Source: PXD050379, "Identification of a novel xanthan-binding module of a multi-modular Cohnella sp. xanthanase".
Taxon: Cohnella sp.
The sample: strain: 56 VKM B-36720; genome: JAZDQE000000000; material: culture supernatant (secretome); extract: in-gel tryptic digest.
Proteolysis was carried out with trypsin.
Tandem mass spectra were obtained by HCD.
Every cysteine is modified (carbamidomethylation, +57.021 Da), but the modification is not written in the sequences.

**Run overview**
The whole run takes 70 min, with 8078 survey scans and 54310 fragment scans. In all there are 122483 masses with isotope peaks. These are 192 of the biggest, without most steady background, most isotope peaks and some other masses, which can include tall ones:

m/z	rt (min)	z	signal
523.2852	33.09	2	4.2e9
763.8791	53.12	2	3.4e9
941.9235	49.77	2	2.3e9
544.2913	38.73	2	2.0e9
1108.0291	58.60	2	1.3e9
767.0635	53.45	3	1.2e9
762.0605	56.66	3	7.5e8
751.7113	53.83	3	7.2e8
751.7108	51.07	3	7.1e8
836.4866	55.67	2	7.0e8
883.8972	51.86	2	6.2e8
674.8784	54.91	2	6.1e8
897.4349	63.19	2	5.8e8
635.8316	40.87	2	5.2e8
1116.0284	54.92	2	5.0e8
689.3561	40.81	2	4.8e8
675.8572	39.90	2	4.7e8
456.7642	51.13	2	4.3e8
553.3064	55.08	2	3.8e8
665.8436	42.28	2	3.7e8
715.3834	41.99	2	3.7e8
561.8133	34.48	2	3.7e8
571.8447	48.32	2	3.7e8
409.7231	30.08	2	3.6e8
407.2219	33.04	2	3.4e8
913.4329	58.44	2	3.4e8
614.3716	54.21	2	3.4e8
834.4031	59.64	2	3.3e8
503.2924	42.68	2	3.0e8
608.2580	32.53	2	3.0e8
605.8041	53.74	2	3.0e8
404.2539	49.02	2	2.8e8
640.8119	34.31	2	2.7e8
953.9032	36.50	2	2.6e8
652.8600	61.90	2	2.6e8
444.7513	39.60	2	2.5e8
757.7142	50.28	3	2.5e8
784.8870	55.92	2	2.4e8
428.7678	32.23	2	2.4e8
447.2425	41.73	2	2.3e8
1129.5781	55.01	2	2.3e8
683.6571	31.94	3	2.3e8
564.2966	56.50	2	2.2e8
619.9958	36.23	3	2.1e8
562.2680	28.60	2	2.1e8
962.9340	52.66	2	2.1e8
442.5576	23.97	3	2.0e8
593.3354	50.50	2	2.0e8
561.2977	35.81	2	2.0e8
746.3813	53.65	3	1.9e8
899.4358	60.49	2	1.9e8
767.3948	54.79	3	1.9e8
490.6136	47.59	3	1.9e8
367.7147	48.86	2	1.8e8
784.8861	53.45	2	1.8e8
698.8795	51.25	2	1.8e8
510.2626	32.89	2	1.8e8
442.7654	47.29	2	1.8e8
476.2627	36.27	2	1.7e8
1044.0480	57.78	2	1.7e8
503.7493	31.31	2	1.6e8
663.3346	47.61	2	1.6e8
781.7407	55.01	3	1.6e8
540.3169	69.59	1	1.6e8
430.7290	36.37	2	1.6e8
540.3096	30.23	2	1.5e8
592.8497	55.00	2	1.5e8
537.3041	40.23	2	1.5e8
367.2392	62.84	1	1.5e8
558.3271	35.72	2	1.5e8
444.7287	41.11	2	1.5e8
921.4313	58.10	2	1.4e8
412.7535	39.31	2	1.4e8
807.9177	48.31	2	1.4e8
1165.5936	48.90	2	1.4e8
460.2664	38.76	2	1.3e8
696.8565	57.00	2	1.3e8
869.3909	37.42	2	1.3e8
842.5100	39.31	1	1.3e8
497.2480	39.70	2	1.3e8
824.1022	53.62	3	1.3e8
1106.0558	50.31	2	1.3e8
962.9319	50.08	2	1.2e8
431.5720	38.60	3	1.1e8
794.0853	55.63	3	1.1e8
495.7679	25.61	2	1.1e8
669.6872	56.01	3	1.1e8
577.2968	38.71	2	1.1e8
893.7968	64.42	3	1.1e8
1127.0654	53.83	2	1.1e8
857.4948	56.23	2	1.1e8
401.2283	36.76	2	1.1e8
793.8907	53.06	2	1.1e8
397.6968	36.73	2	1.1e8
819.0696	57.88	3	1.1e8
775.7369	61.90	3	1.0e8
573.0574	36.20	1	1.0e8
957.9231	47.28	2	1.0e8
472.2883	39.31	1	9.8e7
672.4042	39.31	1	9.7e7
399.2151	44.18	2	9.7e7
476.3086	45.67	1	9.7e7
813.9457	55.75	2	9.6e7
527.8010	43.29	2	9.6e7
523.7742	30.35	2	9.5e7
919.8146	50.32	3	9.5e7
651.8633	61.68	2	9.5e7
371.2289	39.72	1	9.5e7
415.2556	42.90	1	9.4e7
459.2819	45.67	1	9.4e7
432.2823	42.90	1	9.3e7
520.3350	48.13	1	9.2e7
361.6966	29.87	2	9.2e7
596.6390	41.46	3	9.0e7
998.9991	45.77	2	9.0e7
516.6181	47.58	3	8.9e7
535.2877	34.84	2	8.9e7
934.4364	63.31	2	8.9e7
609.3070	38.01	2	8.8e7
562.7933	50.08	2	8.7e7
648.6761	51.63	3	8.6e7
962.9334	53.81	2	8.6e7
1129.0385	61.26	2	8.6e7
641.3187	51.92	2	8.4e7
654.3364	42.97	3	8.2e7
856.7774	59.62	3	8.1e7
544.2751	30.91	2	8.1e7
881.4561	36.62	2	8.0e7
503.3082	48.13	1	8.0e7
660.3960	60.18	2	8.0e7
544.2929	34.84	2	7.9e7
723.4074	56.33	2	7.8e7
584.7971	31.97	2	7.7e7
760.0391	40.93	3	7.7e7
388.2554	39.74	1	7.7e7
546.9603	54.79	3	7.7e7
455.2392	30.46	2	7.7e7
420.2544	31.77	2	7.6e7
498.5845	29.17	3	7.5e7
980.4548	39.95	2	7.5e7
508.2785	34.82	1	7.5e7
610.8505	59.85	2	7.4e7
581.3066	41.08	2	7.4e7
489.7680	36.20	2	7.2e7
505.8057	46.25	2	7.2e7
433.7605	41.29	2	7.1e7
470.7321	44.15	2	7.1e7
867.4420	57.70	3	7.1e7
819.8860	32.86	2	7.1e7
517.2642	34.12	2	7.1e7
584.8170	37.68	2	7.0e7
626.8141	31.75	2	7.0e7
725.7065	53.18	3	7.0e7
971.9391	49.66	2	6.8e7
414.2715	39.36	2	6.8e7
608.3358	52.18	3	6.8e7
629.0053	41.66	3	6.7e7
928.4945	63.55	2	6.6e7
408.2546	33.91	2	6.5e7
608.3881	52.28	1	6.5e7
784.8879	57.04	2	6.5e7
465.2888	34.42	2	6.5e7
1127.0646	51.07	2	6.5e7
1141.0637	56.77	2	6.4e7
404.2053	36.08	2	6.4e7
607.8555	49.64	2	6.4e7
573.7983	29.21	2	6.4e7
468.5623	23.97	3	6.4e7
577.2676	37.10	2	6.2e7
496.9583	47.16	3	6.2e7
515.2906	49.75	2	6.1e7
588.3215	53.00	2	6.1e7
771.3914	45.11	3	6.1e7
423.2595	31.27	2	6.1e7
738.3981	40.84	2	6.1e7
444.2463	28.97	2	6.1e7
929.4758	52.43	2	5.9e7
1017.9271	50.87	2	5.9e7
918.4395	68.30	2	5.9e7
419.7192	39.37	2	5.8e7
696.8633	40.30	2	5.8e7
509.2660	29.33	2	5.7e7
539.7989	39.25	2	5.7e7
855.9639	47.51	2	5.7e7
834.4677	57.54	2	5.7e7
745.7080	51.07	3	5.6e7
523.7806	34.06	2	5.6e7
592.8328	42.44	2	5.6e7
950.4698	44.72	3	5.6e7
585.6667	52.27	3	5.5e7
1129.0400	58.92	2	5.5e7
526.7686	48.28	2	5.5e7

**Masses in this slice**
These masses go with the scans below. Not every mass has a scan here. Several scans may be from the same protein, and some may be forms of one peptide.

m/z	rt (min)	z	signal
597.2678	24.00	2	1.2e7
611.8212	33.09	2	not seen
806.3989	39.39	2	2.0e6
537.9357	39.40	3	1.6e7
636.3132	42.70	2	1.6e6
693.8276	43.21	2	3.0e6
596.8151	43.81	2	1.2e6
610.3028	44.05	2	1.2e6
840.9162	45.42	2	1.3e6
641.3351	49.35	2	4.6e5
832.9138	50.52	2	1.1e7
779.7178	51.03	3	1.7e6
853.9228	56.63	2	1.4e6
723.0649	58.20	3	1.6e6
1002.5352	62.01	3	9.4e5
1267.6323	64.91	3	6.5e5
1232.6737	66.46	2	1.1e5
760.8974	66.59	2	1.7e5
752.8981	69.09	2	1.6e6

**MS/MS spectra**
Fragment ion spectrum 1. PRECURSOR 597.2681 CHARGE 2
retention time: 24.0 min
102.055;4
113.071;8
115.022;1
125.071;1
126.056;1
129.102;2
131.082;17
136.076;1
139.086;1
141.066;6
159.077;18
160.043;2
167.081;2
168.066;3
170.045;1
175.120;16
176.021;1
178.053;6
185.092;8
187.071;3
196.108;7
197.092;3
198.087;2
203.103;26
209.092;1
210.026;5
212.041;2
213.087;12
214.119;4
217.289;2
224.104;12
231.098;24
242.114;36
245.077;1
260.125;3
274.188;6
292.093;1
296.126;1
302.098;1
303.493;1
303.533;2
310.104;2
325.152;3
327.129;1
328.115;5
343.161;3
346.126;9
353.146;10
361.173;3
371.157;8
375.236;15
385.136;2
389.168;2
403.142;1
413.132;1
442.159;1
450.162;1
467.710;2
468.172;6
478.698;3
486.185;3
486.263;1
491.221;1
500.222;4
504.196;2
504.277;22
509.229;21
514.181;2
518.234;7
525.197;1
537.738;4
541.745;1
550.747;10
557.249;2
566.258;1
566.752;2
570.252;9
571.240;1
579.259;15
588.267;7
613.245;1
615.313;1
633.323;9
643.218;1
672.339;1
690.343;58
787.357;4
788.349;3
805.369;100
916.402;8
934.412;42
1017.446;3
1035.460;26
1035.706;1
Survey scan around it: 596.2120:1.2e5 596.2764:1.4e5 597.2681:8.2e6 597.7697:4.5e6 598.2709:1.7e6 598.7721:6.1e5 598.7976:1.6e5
Marked peaks:
| m/z | ion |
|---|---|
| 175.12 | y1+ |
| 274.19 | y2+ |
| 375.24 | y3+ |
| 504.28 | y4+ |
| 633.32 | y5+ |
| 690.34 | y6+ |
| 805.37 | y7+ |
| 934.41 | y8+ |
| 467.71 | y8++ |
| 1035.46 | y9+ |
| 518.23 | y9++ |
| 159.08 | b2+ |
| 260.13 | b3+ |
| 389.17 | b4+ |
| 504.20 | b5+ |
| 486.26 | y4-H2O+ |
| 615.31 | y5-H2O+ |
| 672.34 | y6-H2O+ |
| 787.36 | y7-H2O+ |
| 788.35 | y7-NH3+ |
| 916.40 | y8-H2O+ |
| 1017.45 | y9-H2O+ |
| 509.23 | y9-H2O++ |
| 141.07 | b2-H2O+ |
| 242.11 | b3-H2O+ |
| 371.16 | b4-H2O+ |
| 486.19 | b5-H2O+ |
| 131.08 | a2+ |
| 361.17 | a4+ |
| 588.27 | precursor-H2O++ |
| 185.09 | internal-TT-H2O |
| 187.07 | internal-GE |
| 203.10 | internal-TT |
| 213.09 | internal-TE-H2O |
| 231.10 | internal-TE |
| 245.08 | internal-ED |
| 302.10 | internal-EDG |
| 328.12 | internal-TED-H2O |
| 346.13 | internal-TED |
| 102.06 | Imm-E |
Putative peptide: GTTEDGEETVR
Reliability: 0.99
From: Elongation factor G (fusA, A0ABT6T972, Cohnella hashimotonis)

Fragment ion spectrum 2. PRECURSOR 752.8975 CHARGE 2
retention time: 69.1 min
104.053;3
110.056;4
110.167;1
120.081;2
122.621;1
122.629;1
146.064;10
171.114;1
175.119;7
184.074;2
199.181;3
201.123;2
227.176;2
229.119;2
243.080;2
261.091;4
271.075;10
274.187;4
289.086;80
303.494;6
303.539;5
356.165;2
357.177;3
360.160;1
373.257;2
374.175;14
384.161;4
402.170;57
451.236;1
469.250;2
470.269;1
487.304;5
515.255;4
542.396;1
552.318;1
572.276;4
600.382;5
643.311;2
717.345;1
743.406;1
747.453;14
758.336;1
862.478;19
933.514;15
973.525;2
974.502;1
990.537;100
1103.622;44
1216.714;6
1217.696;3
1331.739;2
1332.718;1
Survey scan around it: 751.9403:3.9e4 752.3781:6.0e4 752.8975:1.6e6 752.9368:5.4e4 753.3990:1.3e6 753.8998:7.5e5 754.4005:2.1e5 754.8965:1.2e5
Marked peaks:
| m/z | ion |
|---|---|
| 175.12 | y1+ |
| 274.19 | y2+ |
| 373.26 | y3+ |
| 487.30 | y4+ |
| 600.38 | y5+ |
| 747.45 | y6+ |
| 862.48 | y7+ |
| 933.51 | y8+ |
| 990.54 | y9+ |
| 1103.62 | y10+ |
| 552.32 | y10++ |
| 1216.71 | y11+ |
| 1331.74 | y12+ |
| 289.09 | b2+ |
| 402.17 | b3+ |
| 515.26 | b4+ |
| 572.28 | b5+ |
| 643.31 | b6+ |
| 758.34 | b7+ |
| 470.27 | y4-NH3+ |
| 271.08 | b2-H2O+ |
| 384.16 | b3-H2O+ |
| 146.06 | a1+ |
| 261.09 | a2+ |
| 374.18 | a3+ |
| 171.11 | internal-IG |
| 199.18 | internal-II-CO |
| 201.12 | internal-DI-CO |
| 227.18 | internal-II |
| 229.12 | internal-DI |
| 357.18 | internal-IGAD |
| 104.05 | Imm-M |
| 120.08 | Imm-F |
Putative peptide: [Acetyl]-MDIIGADFLNVVR
Reliability: 0.75
From: Elongation factor G (fusA, A0ABT6T972, Cohnella hashimotonis), if the peptide is right

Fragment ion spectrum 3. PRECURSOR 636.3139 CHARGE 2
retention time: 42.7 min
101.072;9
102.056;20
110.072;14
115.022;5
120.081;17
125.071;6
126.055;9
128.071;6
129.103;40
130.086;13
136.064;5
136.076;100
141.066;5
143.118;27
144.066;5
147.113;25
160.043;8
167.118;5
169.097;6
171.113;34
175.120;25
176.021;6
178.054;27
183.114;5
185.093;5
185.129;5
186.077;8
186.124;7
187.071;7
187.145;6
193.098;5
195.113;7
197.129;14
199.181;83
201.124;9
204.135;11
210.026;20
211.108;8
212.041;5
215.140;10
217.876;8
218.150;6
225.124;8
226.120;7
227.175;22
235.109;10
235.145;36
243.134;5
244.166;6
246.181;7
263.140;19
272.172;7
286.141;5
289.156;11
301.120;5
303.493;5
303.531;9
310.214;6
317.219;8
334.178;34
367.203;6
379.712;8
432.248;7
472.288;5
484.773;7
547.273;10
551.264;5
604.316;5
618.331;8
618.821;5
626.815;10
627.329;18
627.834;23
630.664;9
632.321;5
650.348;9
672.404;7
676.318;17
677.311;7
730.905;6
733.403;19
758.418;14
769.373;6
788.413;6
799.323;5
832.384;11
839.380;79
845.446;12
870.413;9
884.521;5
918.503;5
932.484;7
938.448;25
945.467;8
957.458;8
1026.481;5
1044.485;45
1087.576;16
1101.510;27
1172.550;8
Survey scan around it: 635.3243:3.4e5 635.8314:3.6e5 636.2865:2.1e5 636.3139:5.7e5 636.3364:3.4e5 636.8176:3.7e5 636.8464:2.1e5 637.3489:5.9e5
Marked peaks:
| m/z | ion |
|---|---|
| 147.11 | y1+ |
| 204.14 | y2+ |
| 317.22 | y3+ |
| 432.25 | y4+ |
| 547.27 | y5+ |
| 676.32 | y6+ |
| 839.38 | y7+ |
| 938.45 | y8+ |
| 1101.51 | y9+ |
| 551.26 | y9++ |
| 1172.55 | y10+ |
| 171.11 | b2+ |
| 334.18 | b3+ |
| 129.10 | y1-H2O+ |
| 130.09 | y1-NH3+ |
| 186.12 | y2-H2O+ |
| 143.12 | a2+ |
| 286.14 | internal-DLG |
| 102.06 | Imm-E |
| 136.08 | Imm-Y |
Putative peptide: VAYVYEDDLGK
Reliability: 0.99
From: Elongation factor G (fusA, A0ABT6T972, Cohnella hashimotonis)

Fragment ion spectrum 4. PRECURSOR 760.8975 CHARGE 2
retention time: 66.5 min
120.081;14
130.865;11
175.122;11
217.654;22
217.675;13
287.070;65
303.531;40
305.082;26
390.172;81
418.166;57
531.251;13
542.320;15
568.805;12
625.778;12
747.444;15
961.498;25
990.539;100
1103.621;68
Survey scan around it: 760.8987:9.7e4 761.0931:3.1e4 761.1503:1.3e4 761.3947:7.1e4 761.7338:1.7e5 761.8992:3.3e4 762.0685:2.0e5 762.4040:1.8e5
Marked peaks:
| m/z | ion |
|---|---|
| 175.12 | y1+ |
| 747.44 | y6+ |
| 990.54 | y9+ |
| 1103.62 | y10+ |
| 305.08 | b2+ |
| 418.17 | b3+ |
| 531.25 | b4+ |
| 287.07 | b2-H2O+ |
| 390.17 | a3+ |
| 120.08 | Imm-F |
Putative peptide: [Acetyl]-M[Oxidation]DIIGADFLNVVR
Reliability: 0.40
From: Elongation factor G (fusA, A0ABT6T972, Cohnella hashimotonis), if the peptide is right

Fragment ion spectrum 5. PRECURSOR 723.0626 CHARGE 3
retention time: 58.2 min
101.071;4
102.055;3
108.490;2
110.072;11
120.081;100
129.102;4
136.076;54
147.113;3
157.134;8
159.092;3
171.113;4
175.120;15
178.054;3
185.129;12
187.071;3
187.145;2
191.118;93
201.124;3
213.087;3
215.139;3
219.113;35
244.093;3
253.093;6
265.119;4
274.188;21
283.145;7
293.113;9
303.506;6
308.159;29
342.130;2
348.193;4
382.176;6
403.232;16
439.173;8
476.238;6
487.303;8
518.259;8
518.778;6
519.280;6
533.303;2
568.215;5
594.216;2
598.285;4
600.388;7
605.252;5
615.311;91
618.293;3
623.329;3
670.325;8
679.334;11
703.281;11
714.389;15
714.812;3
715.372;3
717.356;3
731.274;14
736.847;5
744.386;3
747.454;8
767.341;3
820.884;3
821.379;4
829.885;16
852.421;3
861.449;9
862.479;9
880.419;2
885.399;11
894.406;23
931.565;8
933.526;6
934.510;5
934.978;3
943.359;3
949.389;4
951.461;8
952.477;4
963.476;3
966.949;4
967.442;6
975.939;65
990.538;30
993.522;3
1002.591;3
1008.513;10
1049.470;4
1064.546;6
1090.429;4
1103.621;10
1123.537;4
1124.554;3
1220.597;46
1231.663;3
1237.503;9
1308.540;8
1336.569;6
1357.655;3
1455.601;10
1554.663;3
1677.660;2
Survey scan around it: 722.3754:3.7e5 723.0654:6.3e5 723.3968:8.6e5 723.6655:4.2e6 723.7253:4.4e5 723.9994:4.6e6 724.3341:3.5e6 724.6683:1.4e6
Marked peaks:
| m/z | ion |
|---|---|
| 175.12 | y1+ |
| 274.19 | y2+ |
| 487.30 | y4+ |
| 600.39 | y5+ |
| 747.45 | y6+ |
| 862.48 | y7+ |
| 933.53 | y8+ |
| 990.54 | y9+ |
| 1103.62 | y10+ |
| 185.13 | b2+ |
| 348.19 | b3+ |
| 951.46 | b8+ |
| 476.24 | b8++ |
| 1064.55 | b9+ |
| 157.13 | a2+ |
| 244.09 | internal-GAD |
| 120.08 | Imm-F |
| 136.08 | Imm-Y |
Putative peptide: IAYVNKM[Oxidation]DIIGADFLNVVR
Reliability: 0.99
From: Elongation factor G (fusA, A0ABT6T972, Cohnella hashimotonis)

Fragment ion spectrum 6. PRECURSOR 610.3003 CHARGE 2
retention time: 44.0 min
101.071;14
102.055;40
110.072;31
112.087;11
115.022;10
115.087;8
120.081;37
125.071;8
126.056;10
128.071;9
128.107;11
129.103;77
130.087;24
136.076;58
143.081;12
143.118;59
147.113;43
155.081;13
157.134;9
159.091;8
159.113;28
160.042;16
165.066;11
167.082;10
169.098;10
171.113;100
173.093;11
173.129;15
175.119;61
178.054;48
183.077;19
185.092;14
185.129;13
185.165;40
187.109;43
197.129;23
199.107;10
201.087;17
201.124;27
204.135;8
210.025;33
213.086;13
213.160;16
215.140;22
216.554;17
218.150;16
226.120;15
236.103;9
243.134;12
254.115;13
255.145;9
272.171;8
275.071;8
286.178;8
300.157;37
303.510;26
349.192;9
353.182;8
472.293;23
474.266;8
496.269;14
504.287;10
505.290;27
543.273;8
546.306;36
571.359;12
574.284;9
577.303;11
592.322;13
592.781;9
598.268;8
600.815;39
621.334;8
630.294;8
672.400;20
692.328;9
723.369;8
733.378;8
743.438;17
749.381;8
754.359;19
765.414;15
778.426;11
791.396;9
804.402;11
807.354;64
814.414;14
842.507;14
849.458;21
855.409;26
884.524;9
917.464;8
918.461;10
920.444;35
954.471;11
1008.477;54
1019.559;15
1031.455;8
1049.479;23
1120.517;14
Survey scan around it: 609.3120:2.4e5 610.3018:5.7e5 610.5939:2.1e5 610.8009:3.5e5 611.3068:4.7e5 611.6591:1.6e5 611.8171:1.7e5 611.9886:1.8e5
Marked peaks:
| m/z | ion |
|---|---|
| 147.11 | y1+ |
| 218.15 | y2+ |
| 349.19 | y3+ |
| 577.30 | y5+ |
| 692.33 | y6+ |
| 807.35 | y7+ |
| 920.44 | y8+ |
| 1049.48 | y9+ |
| 1120.52 | y10+ |
| 171.11 | b2+ |
| 300.16 | b3+ |
| 129.10 | y1-H2O+ |
| 130.09 | y1-NH3+ |
| 201.12 | y2-NH3+ |
| 143.12 | a2+ |
| 102.06 | Imm-E |
Putative peptide: VAELDDDLMAK
Reliability: 0.99
From: Elongation factor G (fusA, A0ABT6T972, Cohnella hashimotonis)

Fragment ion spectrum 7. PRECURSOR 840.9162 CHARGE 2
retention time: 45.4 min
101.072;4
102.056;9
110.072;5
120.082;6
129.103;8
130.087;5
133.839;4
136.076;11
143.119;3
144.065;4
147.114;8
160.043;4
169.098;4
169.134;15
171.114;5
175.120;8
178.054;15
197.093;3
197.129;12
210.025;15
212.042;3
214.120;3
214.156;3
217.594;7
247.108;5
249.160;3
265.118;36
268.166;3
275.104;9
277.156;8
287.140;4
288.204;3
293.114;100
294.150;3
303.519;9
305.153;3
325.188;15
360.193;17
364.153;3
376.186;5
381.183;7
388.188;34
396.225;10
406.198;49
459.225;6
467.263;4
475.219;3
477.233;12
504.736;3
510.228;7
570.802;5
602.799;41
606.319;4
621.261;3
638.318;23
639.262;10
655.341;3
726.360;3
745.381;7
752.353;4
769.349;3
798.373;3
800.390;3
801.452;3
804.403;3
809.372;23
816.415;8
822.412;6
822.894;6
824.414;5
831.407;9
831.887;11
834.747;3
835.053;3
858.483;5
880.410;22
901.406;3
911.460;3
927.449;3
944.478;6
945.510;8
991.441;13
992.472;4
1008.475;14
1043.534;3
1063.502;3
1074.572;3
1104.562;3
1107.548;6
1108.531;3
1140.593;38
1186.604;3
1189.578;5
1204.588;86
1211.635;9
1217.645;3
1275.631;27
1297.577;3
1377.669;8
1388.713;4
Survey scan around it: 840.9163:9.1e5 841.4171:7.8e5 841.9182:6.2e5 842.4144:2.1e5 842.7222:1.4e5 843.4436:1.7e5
Marked peaks:
| m/z | ion |
|---|---|
| 147.11 | y1+ |
| 294.15 | y2+ |
| 381.18 | y3+ |
| 510.23 | y4+ |
| 639.26 | y5+ |
| 752.35 | y6+ |
| 809.37 | y7+ |
| 880.41 | y8+ |
| 1008.48 | y9+ |
| 504.74 | y9++ |
| 1107.55 | y10+ |
| 1204.59 | y11+ |
| 602.80 | y11++ |
| 1275.63 | y12+ |
| 638.32 | y12++ |
| 1388.71 | y13+ |
| 293.11 | b2+ |
| 406.20 | b3+ |
| 477.23 | b4+ |
| 129.10 | y1-H2O+ |
| 130.09 | y1-NH3+ |
| 364.15 | y3-NH3+ |
| 621.26 | y5-H2O+ |
| 816.42 | y8-CH4SO+ |
| 991.44 | y9-NH3+ |
| 1043.53 | y10-CH4SO+ |
| 1140.59 | y11-CH4SO+ |
| 570.80 | y11-CH4SO++ |
| 1211.64 | y12-CH4SO+ |
| 606.32 | y12-CH4SO++ |
| 275.10 | b2-H2O+ |
| 388.19 | b3-H2O+ |
| 459.23 | b4-H2O+ |
| 655.34 | b6-H2O+ |
| 911.46 | b9-H2O+ |
| 102.06 | a1+ |
| 265.12 | a2+ |
| 143.12 | internal-GI-CO |
| 169.10 | internal-AP |
| 169.13 | internal-PV-CO |
| 171.11 | internal-GI |
| 197.13 | internal-PV |
| 249.16 | internal-YI-CO |
| 268.17 | internal-APV |
| 277.16 | internal-YI |
| 325.19 | internal-PVQ |
| 396.23 | internal-APVQ |
| 101.07 | Imm-Q |
| 136.08 | Imm-Y |
Putative peptide: EYIAPVQAGIEESM[Oxidation]K
Reliability: 0.99
From: Elongation factor G (fusA, A0ABT6T972, Cohnella hashimotonis)

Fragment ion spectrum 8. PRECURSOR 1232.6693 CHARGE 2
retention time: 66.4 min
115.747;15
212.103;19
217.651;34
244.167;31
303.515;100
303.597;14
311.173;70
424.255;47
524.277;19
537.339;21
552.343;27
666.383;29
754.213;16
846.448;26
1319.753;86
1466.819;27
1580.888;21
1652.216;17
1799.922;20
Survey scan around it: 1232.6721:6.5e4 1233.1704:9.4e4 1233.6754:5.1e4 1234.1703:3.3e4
Marked peaks:
| m/z | ion |
|---|---|
| 244.17 | y2+ |
| 1319.75 | y12+ |
| 1466.82 | y13+ |
| 1580.89 | y14+ |
| 212.10 | b2+ |
| 311.17 | b3+ |
| 424.26 | b4+ |
| 537.34 | b5+ |
| 666.38 | b6+ |
| 552.34 | internal-PVILE |
Putative peptide: NPVILESMNFPEPVIQLAVEPK
Reliability: 0.90
From: Elongation factor G (fusA, A0ABT6T972, Cohnella hashimotonis)

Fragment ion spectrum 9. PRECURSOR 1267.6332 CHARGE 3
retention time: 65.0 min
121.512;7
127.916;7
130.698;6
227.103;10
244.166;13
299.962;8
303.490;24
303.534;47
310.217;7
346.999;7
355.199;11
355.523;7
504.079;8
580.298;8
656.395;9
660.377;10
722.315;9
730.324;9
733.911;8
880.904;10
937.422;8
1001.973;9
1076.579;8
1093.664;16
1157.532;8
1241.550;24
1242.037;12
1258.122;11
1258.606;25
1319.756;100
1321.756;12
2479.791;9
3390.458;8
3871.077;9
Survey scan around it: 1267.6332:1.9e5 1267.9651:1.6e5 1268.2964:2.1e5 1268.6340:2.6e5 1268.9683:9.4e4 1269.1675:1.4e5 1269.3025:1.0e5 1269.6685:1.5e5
Marked peaks:
| m/z | ion |
|---|---|
| 244.17 | y2+ |
| 656.40 | y6+ |
| 1093.66 | y10+ |
| 1319.76 | y12+ |
| 660.38 | y12++ |
| 733.91 | y13++ |
| 880.90 | b16++ |
| 1001.97 | b18++ |
| 1241.55 | b22++ |
| 355.20 | y3-H2O+ |
| 227.10 | internal-PE |
Putative peptide: DTTTGDTLCDEKNPVILESMNFPEPVIQLAVEPK
Reliability: 0.60
From: Elongation factor G (fusA, A0ABT6T972, Cohnella hashimotonis), if the peptide is right

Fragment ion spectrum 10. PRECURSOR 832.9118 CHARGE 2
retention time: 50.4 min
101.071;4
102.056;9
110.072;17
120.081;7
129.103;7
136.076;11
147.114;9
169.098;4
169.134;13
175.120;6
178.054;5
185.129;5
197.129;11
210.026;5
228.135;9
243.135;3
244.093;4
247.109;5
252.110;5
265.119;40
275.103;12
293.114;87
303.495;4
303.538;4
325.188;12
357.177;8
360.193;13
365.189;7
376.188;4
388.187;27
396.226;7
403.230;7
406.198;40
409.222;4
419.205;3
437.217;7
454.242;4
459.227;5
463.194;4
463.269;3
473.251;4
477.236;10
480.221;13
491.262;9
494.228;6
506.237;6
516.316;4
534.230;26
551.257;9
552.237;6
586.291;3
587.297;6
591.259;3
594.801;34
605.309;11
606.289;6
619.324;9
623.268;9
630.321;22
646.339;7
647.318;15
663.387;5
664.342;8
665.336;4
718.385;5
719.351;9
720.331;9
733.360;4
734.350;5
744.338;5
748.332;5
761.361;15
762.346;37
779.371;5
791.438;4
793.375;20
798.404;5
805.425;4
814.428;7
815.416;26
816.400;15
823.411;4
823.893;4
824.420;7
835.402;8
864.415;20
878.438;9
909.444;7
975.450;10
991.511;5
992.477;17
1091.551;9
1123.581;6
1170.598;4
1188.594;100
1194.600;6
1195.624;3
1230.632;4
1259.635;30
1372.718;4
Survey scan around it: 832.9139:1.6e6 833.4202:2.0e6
Compared with scan 7, the neutral mass is about 16.01 Da lighter. Recurring here: scan 7's b2+, b3+, b4+ and y1+. Moved by the same mass: scan 7's y4+ to 494.23, y5+ to 623.27, y7+ to 793.38, y8+ to 864.42, y9+ to 992.48.
Marked peaks:
| m/z | ion |
|---|---|
| 147.11 | y1+ |
| 365.19 | y3+ |
| 494.23 | y4+ |
| 623.27 | y5+ |
| 793.38 | y7+ |
| 864.42 | y8+ |
| 992.48 | y9+ |
| 1091.55 | y10+ |
| 1188.59 | y11+ |
| 594.80 | y11++ |
| 1259.64 | y12+ |
| 630.32 | y12++ |
| 1372.72 | y13+ |
| 293.11 | b2+ |
| 406.20 | b3+ |
| 477.24 | b4+ |
| 129.10 | y1-H2O+ |
| 975.45 | y9-NH3+ |
| 586.29 | y11-NH3++ |
| 275.10 | b2-H2O+ |
| 388.19 | b3-H2O+ |
| 459.23 | b4-H2O+ |
| 102.06 | a1+ |
| 265.12 | a2+ |
| 169.10 | internal-AP |
| 169.13 | internal-PV-CO |
| 185.13 | internal-IA |
| 197.13 | internal-PV |
| 228.14 | internal-VQ |
| 243.14 | internal-IE |
| 325.19 | internal-PVQ |
| 396.23 | internal-APVQ |
| 101.07 | Imm-Q |
| 136.08 | Imm-Y |
Putative peptide: EYIAPVQAGIEESMK
Reliability: 0.90
From: Elongation factor G (fusA, A0ABT6T972, Cohnella hashimotonis)

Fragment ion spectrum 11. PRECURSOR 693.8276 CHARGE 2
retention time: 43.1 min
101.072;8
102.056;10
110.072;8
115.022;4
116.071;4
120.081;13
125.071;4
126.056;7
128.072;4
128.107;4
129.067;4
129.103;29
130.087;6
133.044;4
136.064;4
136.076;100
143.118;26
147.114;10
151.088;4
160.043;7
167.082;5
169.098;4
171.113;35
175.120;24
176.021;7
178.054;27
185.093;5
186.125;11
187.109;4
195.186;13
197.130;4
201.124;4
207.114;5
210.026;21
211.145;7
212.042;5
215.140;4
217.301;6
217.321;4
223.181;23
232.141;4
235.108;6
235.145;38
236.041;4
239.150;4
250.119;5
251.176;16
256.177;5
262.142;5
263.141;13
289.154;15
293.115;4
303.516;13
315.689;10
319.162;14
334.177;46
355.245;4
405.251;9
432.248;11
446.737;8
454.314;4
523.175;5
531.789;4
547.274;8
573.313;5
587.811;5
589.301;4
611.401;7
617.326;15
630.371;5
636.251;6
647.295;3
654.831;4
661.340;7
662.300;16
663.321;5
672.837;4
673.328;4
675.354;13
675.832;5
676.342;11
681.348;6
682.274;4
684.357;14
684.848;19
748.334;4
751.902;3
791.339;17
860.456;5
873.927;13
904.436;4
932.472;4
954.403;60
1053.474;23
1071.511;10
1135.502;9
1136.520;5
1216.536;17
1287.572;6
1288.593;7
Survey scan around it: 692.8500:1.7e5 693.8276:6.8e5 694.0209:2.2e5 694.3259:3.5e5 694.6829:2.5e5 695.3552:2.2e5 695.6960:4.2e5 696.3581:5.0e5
Against scan 3, this peptide measures about 115.03 Da heavier. Recurring here: scan 3's b2+ and b3+. Moved by the same mass: that scan's y1+ to 262.14 (y2+ here), y2+ to 319.16 (y3+ here), y3+ to 432.25 (y4+ here), y4+ to 547.27 (y5+ here), y5+ to 662.30 (y6+ here).
Marked peaks:
| m/z | ion |
|---|---|
| 262.14 | y2+ |
| 319.16 | y3+ |
| 432.25 | y4+ |
| 547.27 | y5+ |
| 662.30 | y6+ |
| 791.34 | y7+ |
| 954.40 | y8+ |
| 1053.47 | y9+ |
| 1216.54 | y10+ |
| 1287.57 | y11+ |
| 171.11 | b2+ |
| 334.18 | b3+ |
| 143.12 | a2+ |
| 102.06 | Imm-E |
| 136.08 | Imm-Y |
Putative peptide: VAYVYEDDLGKD
Reliability: 0.99
From: Elongation factor G (fusA, A0ABT6T972, Cohnella hashimotonis)

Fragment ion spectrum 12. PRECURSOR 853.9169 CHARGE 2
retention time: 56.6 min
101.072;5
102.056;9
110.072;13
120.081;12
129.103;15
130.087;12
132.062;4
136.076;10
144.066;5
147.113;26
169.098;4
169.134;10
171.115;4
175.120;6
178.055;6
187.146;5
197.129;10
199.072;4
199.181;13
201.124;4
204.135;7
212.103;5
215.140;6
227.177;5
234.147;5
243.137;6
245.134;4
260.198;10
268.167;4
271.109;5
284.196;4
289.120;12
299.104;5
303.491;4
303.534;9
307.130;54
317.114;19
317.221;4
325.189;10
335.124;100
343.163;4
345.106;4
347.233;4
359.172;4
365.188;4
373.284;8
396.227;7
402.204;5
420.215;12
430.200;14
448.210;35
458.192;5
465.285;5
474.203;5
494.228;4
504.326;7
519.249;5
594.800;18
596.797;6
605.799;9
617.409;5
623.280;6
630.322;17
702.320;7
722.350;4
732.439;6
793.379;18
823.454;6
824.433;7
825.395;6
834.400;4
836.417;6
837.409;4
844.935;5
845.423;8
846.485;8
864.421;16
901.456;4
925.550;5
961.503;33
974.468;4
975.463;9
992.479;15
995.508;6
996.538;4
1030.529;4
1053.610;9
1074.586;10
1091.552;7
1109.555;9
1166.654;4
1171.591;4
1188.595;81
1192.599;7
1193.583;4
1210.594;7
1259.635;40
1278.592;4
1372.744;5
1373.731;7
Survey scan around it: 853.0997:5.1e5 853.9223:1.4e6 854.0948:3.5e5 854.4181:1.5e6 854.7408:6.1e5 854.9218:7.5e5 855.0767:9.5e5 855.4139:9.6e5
Against scan 10, this peptide measures about 42.01 Da heavier. Shared peaks include scan 10's y7+, y8+, y9+, y10+, y11+, y11++, y12+ and y12++. Shifted by that mass: that scan's b2+ to 335.12, b3+ to 448.21, b4+ to 519.25.
Marked peaks:
| m/z | ion |
|---|---|
| 147.11 | y1+ |
| 365.19 | y3+ |
| 494.23 | y4+ |
| 623.28 | y5+ |
| 793.38 | y7+ |
| 864.42 | y8+ |
| 992.48 | y9+ |
| 1091.55 | y10+ |
| 1188.60 | y11+ |
| 594.80 | y11++ |
| 1259.64 | y12+ |
| 630.32 | y12++ |
| 335.12 | b2+ |
| 448.21 | b3+ |
| 519.25 | b4+ |
| 129.10 | y1-H2O+ |
| 130.09 | y1-NH3+ |
| 974.47 | y9-H2O+ |
| 975.46 | y9-NH3+ |
| 317.11 | b2-H2O+ |
| 430.20 | b3-H2O+ |
| 144.07 | a1+ |
| 307.13 | a2+ |
| 420.22 | a3+ |
| 169.10 | internal-AP |
| 169.13 | internal-PV-CO |
| 171.12 | internal-GI |
| 197.13 | internal-PV |
| 215.14 | internal-IE-CO |
| 243.14 | internal-IE |
| 268.17 | internal-APV |
| 325.19 | internal-PVQ |
| 396.23 | internal-APVQ |
| 101.07 | Imm-Q |
| 102.06 | Imm-E |
| 136.08 | Imm-Y |
Putative peptide: [Acetyl]-EYIAPVQAGIEESMK
Reliability: 0.80
From: Elongation factor G (fusA, A0ABT6T972, Cohnella hashimotonis), if the peptide is right

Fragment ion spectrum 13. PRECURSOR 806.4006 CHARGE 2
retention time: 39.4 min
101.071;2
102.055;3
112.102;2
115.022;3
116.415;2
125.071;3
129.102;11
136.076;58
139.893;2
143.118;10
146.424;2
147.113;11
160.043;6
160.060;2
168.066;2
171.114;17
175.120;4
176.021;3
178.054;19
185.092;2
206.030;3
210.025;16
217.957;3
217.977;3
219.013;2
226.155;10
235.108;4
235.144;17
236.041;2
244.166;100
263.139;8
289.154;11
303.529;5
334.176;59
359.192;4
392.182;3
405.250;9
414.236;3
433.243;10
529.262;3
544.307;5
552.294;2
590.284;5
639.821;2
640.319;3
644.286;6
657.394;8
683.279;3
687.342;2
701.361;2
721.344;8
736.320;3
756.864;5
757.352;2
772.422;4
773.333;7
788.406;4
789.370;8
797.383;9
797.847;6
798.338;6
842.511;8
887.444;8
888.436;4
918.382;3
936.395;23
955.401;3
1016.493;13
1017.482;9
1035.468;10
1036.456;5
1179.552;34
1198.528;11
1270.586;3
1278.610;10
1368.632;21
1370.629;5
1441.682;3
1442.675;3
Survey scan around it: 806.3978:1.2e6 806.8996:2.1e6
Relative to scan 11, the neutral mass is about 225.15 Da heavier. The peaks in common include scan 11's b2+ and b3+. Shifted by that mass: scan 11's y3+ to 544.31 (y5+ here), y4+ to 657.39 (y6+ here), y5+ to 772.42 (y7+ here), y6+ to 887.44 (y8+ here), y7+ to 1016.49 (y9+ here).
Marked peaks:
| m/z | ion |
|---|---|
| 147.11 | y1+ |
| 244.17 | y2+ |
| 359.19 | y3+ |
| 544.31 | y5+ |
| 657.39 | y6+ |
| 772.42 | y7+ |
| 887.44 | y8+ |
| 1016.49 | y9+ |
| 1179.55 | y10+ |
| 590.28 | y10++ |
| 1278.61 | y11+ |
| 639.82 | y11++ |
| 1441.68 | y12+ |
| 721.34 | y12++ |
| 756.86 | y13++ |
| 171.11 | b2+ |
| 334.18 | b3+ |
| 433.24 | b4+ |
| 955.40 | b8+ |
| 1368.63 | b12+ |
| 129.10 | y1-H2O+ |
| 226.16 | y2-H2O+ |
| 143.12 | a2+ |
| 405.25 | a4+ |
| 797.38 | precursor-H2O++ |
| 235.11 | internal-AY |
| 235.14 | internal-YV-CO |
| 263.14 | internal-YV |
| 392.18 | internal-VYE |
| 414.24 | internal-DLGK |
| 102.06 | Imm-E |
| 136.08 | Imm-Y |
| 640.32 | y11++ isotope |
| 1442.68 | y12+ isotope |
Putative peptide: VAYVYEDDLGKDPK
Reliability: 0.99
From: Elongation factor G (fusA, A0ABT6T972, Cohnella hashimotonis)

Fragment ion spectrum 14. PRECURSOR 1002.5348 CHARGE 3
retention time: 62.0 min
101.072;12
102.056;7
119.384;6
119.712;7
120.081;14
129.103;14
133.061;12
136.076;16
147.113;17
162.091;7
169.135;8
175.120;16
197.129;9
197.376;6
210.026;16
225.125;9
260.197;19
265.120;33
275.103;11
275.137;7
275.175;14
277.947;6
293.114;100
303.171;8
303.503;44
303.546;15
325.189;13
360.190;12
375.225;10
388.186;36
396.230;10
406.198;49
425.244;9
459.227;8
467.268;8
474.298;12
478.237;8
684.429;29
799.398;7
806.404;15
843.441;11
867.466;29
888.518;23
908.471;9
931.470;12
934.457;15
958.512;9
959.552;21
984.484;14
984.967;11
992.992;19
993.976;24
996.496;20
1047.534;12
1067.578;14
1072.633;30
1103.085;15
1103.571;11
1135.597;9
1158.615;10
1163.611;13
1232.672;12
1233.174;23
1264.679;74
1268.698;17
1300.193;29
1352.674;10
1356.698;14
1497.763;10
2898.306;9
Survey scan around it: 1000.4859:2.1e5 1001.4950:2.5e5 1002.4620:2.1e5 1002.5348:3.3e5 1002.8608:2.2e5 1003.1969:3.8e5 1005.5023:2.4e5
Marked peaks:
| m/z | ion |
|---|---|
| 147.11 | y1+ |
| 260.20 | y2+ |
| 375.23 | y3+ |
| 474.30 | y4+ |
| 684.43 | y6+ |
| 888.52 | y8+ |
| 959.55 | y9+ |
| 1072.63 | y10+ |
| 1158.62 | y22++ |
| 1264.68 | y24++ |
| 1300.19 | y25++ |
| 293.11 | b2+ |
| 406.20 | b3+ |
| 129.10 | y1-H2O+ |
| 275.10 | b2-H2O+ |
| 388.19 | b3-H2O+ |
| 459.23 | b4-H2O+ |
| 799.40 | b7-H2O+ |
| 102.06 | a1+ |
| 265.12 | a2+ |
| 101.07 | Imm-Q |
| 120.08 | Imm-F |
| 136.08 | Imm-Y |
Putative peptide: EYIAP[Oxidation]VQAGIEESMKNGVLAGFPLVDIK picked at isotope +1
Reliability: 0.80
Competing matches: EYIAPVQAGIEESM[Oxidation]KNGVLAGFPLVDIK picked at isotope +1 (0.10)
These differ only in where the modification sits.
From: Elongation factor G (fusA, A0ABT6T972, Cohnella hashimotonis)

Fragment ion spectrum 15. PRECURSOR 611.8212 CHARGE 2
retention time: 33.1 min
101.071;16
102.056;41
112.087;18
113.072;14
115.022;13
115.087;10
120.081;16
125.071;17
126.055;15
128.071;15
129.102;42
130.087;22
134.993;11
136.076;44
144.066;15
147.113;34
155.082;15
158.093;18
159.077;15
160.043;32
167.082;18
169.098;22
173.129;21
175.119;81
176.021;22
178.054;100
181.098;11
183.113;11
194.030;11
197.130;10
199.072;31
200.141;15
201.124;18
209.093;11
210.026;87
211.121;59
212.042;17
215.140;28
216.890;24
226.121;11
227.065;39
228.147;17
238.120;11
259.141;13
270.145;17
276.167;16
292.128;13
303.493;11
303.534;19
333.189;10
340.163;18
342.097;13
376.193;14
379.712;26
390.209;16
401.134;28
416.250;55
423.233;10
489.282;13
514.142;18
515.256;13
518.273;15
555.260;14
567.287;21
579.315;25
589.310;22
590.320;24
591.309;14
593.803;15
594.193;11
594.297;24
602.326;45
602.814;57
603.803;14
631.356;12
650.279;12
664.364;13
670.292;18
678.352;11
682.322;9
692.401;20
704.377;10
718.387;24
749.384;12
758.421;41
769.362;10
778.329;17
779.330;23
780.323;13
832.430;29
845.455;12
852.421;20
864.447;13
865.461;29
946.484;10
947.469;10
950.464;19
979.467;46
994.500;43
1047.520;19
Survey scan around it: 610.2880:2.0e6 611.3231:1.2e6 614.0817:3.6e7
Marked peaks:
| m/z | ion |
|---|---|
| 175.12 | y1+ |
| 276.17 | y2+ |
| 390.21 | y3+ |
| 518.27 | y4+ |
| 631.36 | y5+ |
| 718.39 | y6+ |
| 865.46 | y7+ |
| 994.50 | y8+ |
| 228.15 | b2+ |
| 704.38 | b6+ |
| 832.43 | b7+ |
| 946.48 | b8+ |
| 1047.52 | b9+ |
| 158.09 | y1-NH3+ |
| 259.14 | y2-NH3+ |
| 567.29 | y9-NH3++ |
| 211.12 | b2-NH3+ |
| 340.16 | b3-NH3+ |
| 515.26 | b9-H2O++ |
| 602.33 | precursor-H2O++ |
| 602.81 | precursor-NH3++ |
| 101.07 | Imm-Q |
| 102.06 | Imm-E |
| 112.09 | Imm-R-NH3 |
| 120.08 | Imm-F |
Putative peptide: AREFSLQNTR picked at isotope +1
Reliability: 0.99
From: Elongation factor G (fusA, A0ABT6T972, Cohnella hashimotonis)

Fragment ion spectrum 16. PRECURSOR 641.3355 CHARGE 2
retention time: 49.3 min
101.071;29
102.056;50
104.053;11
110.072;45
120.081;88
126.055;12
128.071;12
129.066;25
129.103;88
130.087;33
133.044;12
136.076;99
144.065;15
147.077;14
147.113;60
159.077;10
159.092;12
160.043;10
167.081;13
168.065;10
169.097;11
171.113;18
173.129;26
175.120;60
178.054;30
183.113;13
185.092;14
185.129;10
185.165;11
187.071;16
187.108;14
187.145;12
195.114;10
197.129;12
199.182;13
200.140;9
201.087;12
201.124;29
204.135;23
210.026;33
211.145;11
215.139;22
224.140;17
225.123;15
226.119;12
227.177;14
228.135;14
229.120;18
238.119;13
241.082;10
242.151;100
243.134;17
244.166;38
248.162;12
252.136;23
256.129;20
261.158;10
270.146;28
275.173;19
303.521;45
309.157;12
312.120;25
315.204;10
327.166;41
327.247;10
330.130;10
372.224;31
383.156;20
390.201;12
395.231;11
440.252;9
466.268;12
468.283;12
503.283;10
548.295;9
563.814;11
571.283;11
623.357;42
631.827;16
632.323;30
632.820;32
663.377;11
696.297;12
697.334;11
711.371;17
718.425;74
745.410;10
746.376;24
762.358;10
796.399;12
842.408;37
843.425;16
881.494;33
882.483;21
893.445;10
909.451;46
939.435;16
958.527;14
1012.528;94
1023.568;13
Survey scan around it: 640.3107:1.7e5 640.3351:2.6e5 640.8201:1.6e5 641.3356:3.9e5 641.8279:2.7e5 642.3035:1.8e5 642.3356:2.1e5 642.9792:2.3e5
Marked peaks:
| m/z | ion |
|---|---|
| 147.11 | y1+ |
| 204.14 | y2+ |
| 275.17 | y3+ |
| 390.20 | y4+ |
| 503.28 | y5+ |
| 711.37 | y7+ |
| 842.41 | y8+ |
| 1012.53 | y10+ |
| 270.15 | b2+ |
| 327.17 | b3+ |
| 440.25 | b4+ |
| 129.10 | y1-H2O+ |
| 130.09 | y1-NH3+ |
| 187.11 | y2-NH3+ |
| 252.14 | b2-H2O+ |
| 309.16 | b3-H2O+ |
| 762.36 | b7-NH3+ |
| 129.07 | a1+ |
| 242.15 | a2+ |
| 632.32 | precursor-H2O++ |
| 632.82 | precursor-NH3++ |
| 104.05 | Imm-M |
| 110.07 | Imm-H |
Putative peptide: [Acetyl]-NIGIMAHIDAGK
Reliability: 0.85
From: Elongation factor G (fusA, A0ABT6T972, Cohnella hashimotonis)

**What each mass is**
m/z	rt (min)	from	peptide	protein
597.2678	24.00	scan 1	GTTEDGEETVR	fusA
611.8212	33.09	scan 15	AREFSLQNTR picked at isotope +1	fusA
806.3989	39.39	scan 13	VAYVYEDDLGKDPK	fusA
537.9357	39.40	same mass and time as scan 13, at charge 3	VAYVYEDDLGKDPK	fusA
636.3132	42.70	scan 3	VAYVYEDDLGK	fusA
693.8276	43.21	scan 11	VAYVYEDDLGKD	fusA
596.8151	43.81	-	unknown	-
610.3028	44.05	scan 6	VAELDDDLMAK	fusA
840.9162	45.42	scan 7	EYIAPVQAGIEESM[Oxidation]K	fusA
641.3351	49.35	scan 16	[Acetyl]-NIGIMAHIDAGK	fusA
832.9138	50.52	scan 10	EYIAPVQAGIEESMK	fusA
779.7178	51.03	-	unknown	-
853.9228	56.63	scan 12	[Acetyl]-EYIAPVQAGIEESMK (uncertain)	fusA, if the peptide is right
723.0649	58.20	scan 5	IAYVNKM[Oxidation]DIIGADFLNVVR	fusA
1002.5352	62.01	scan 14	EYIAP[Oxidation]VQAGIEESMKNGVLAGFPLVDIK picked at isotope +1 (site uncertain)	fusA
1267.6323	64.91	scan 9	DTTTGDTLCDEKNPVILESMNFPEPVIQLAVEPK (uncertain)	fusA, if the peptide is right
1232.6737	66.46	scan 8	NPVILESMNFPEPVIQLAVEPK	fusA
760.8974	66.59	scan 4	[Acetyl]-M[Oxidation]DIIGADFLNVVR (only a guess)	fusA, if the peptide is right
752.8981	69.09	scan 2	[Acetyl]-MDIIGADFLNVVR (uncertain)	fusA, if the peptide is right

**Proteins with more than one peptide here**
- Scans 1, 3, 5, 6, 7, 8, 10, 11, 13, 14, 15 and 16: 11 peptides of Elongation factor G (fusA, A0ABT6T972, Cohnella hashimotonis). These scans cover residues 2-23, 131-149, 182-195, 218-228, 289-299, 392-413 and 534-561 of its 691 residues. Scans 2, 4, 9 and 12 may belong here too.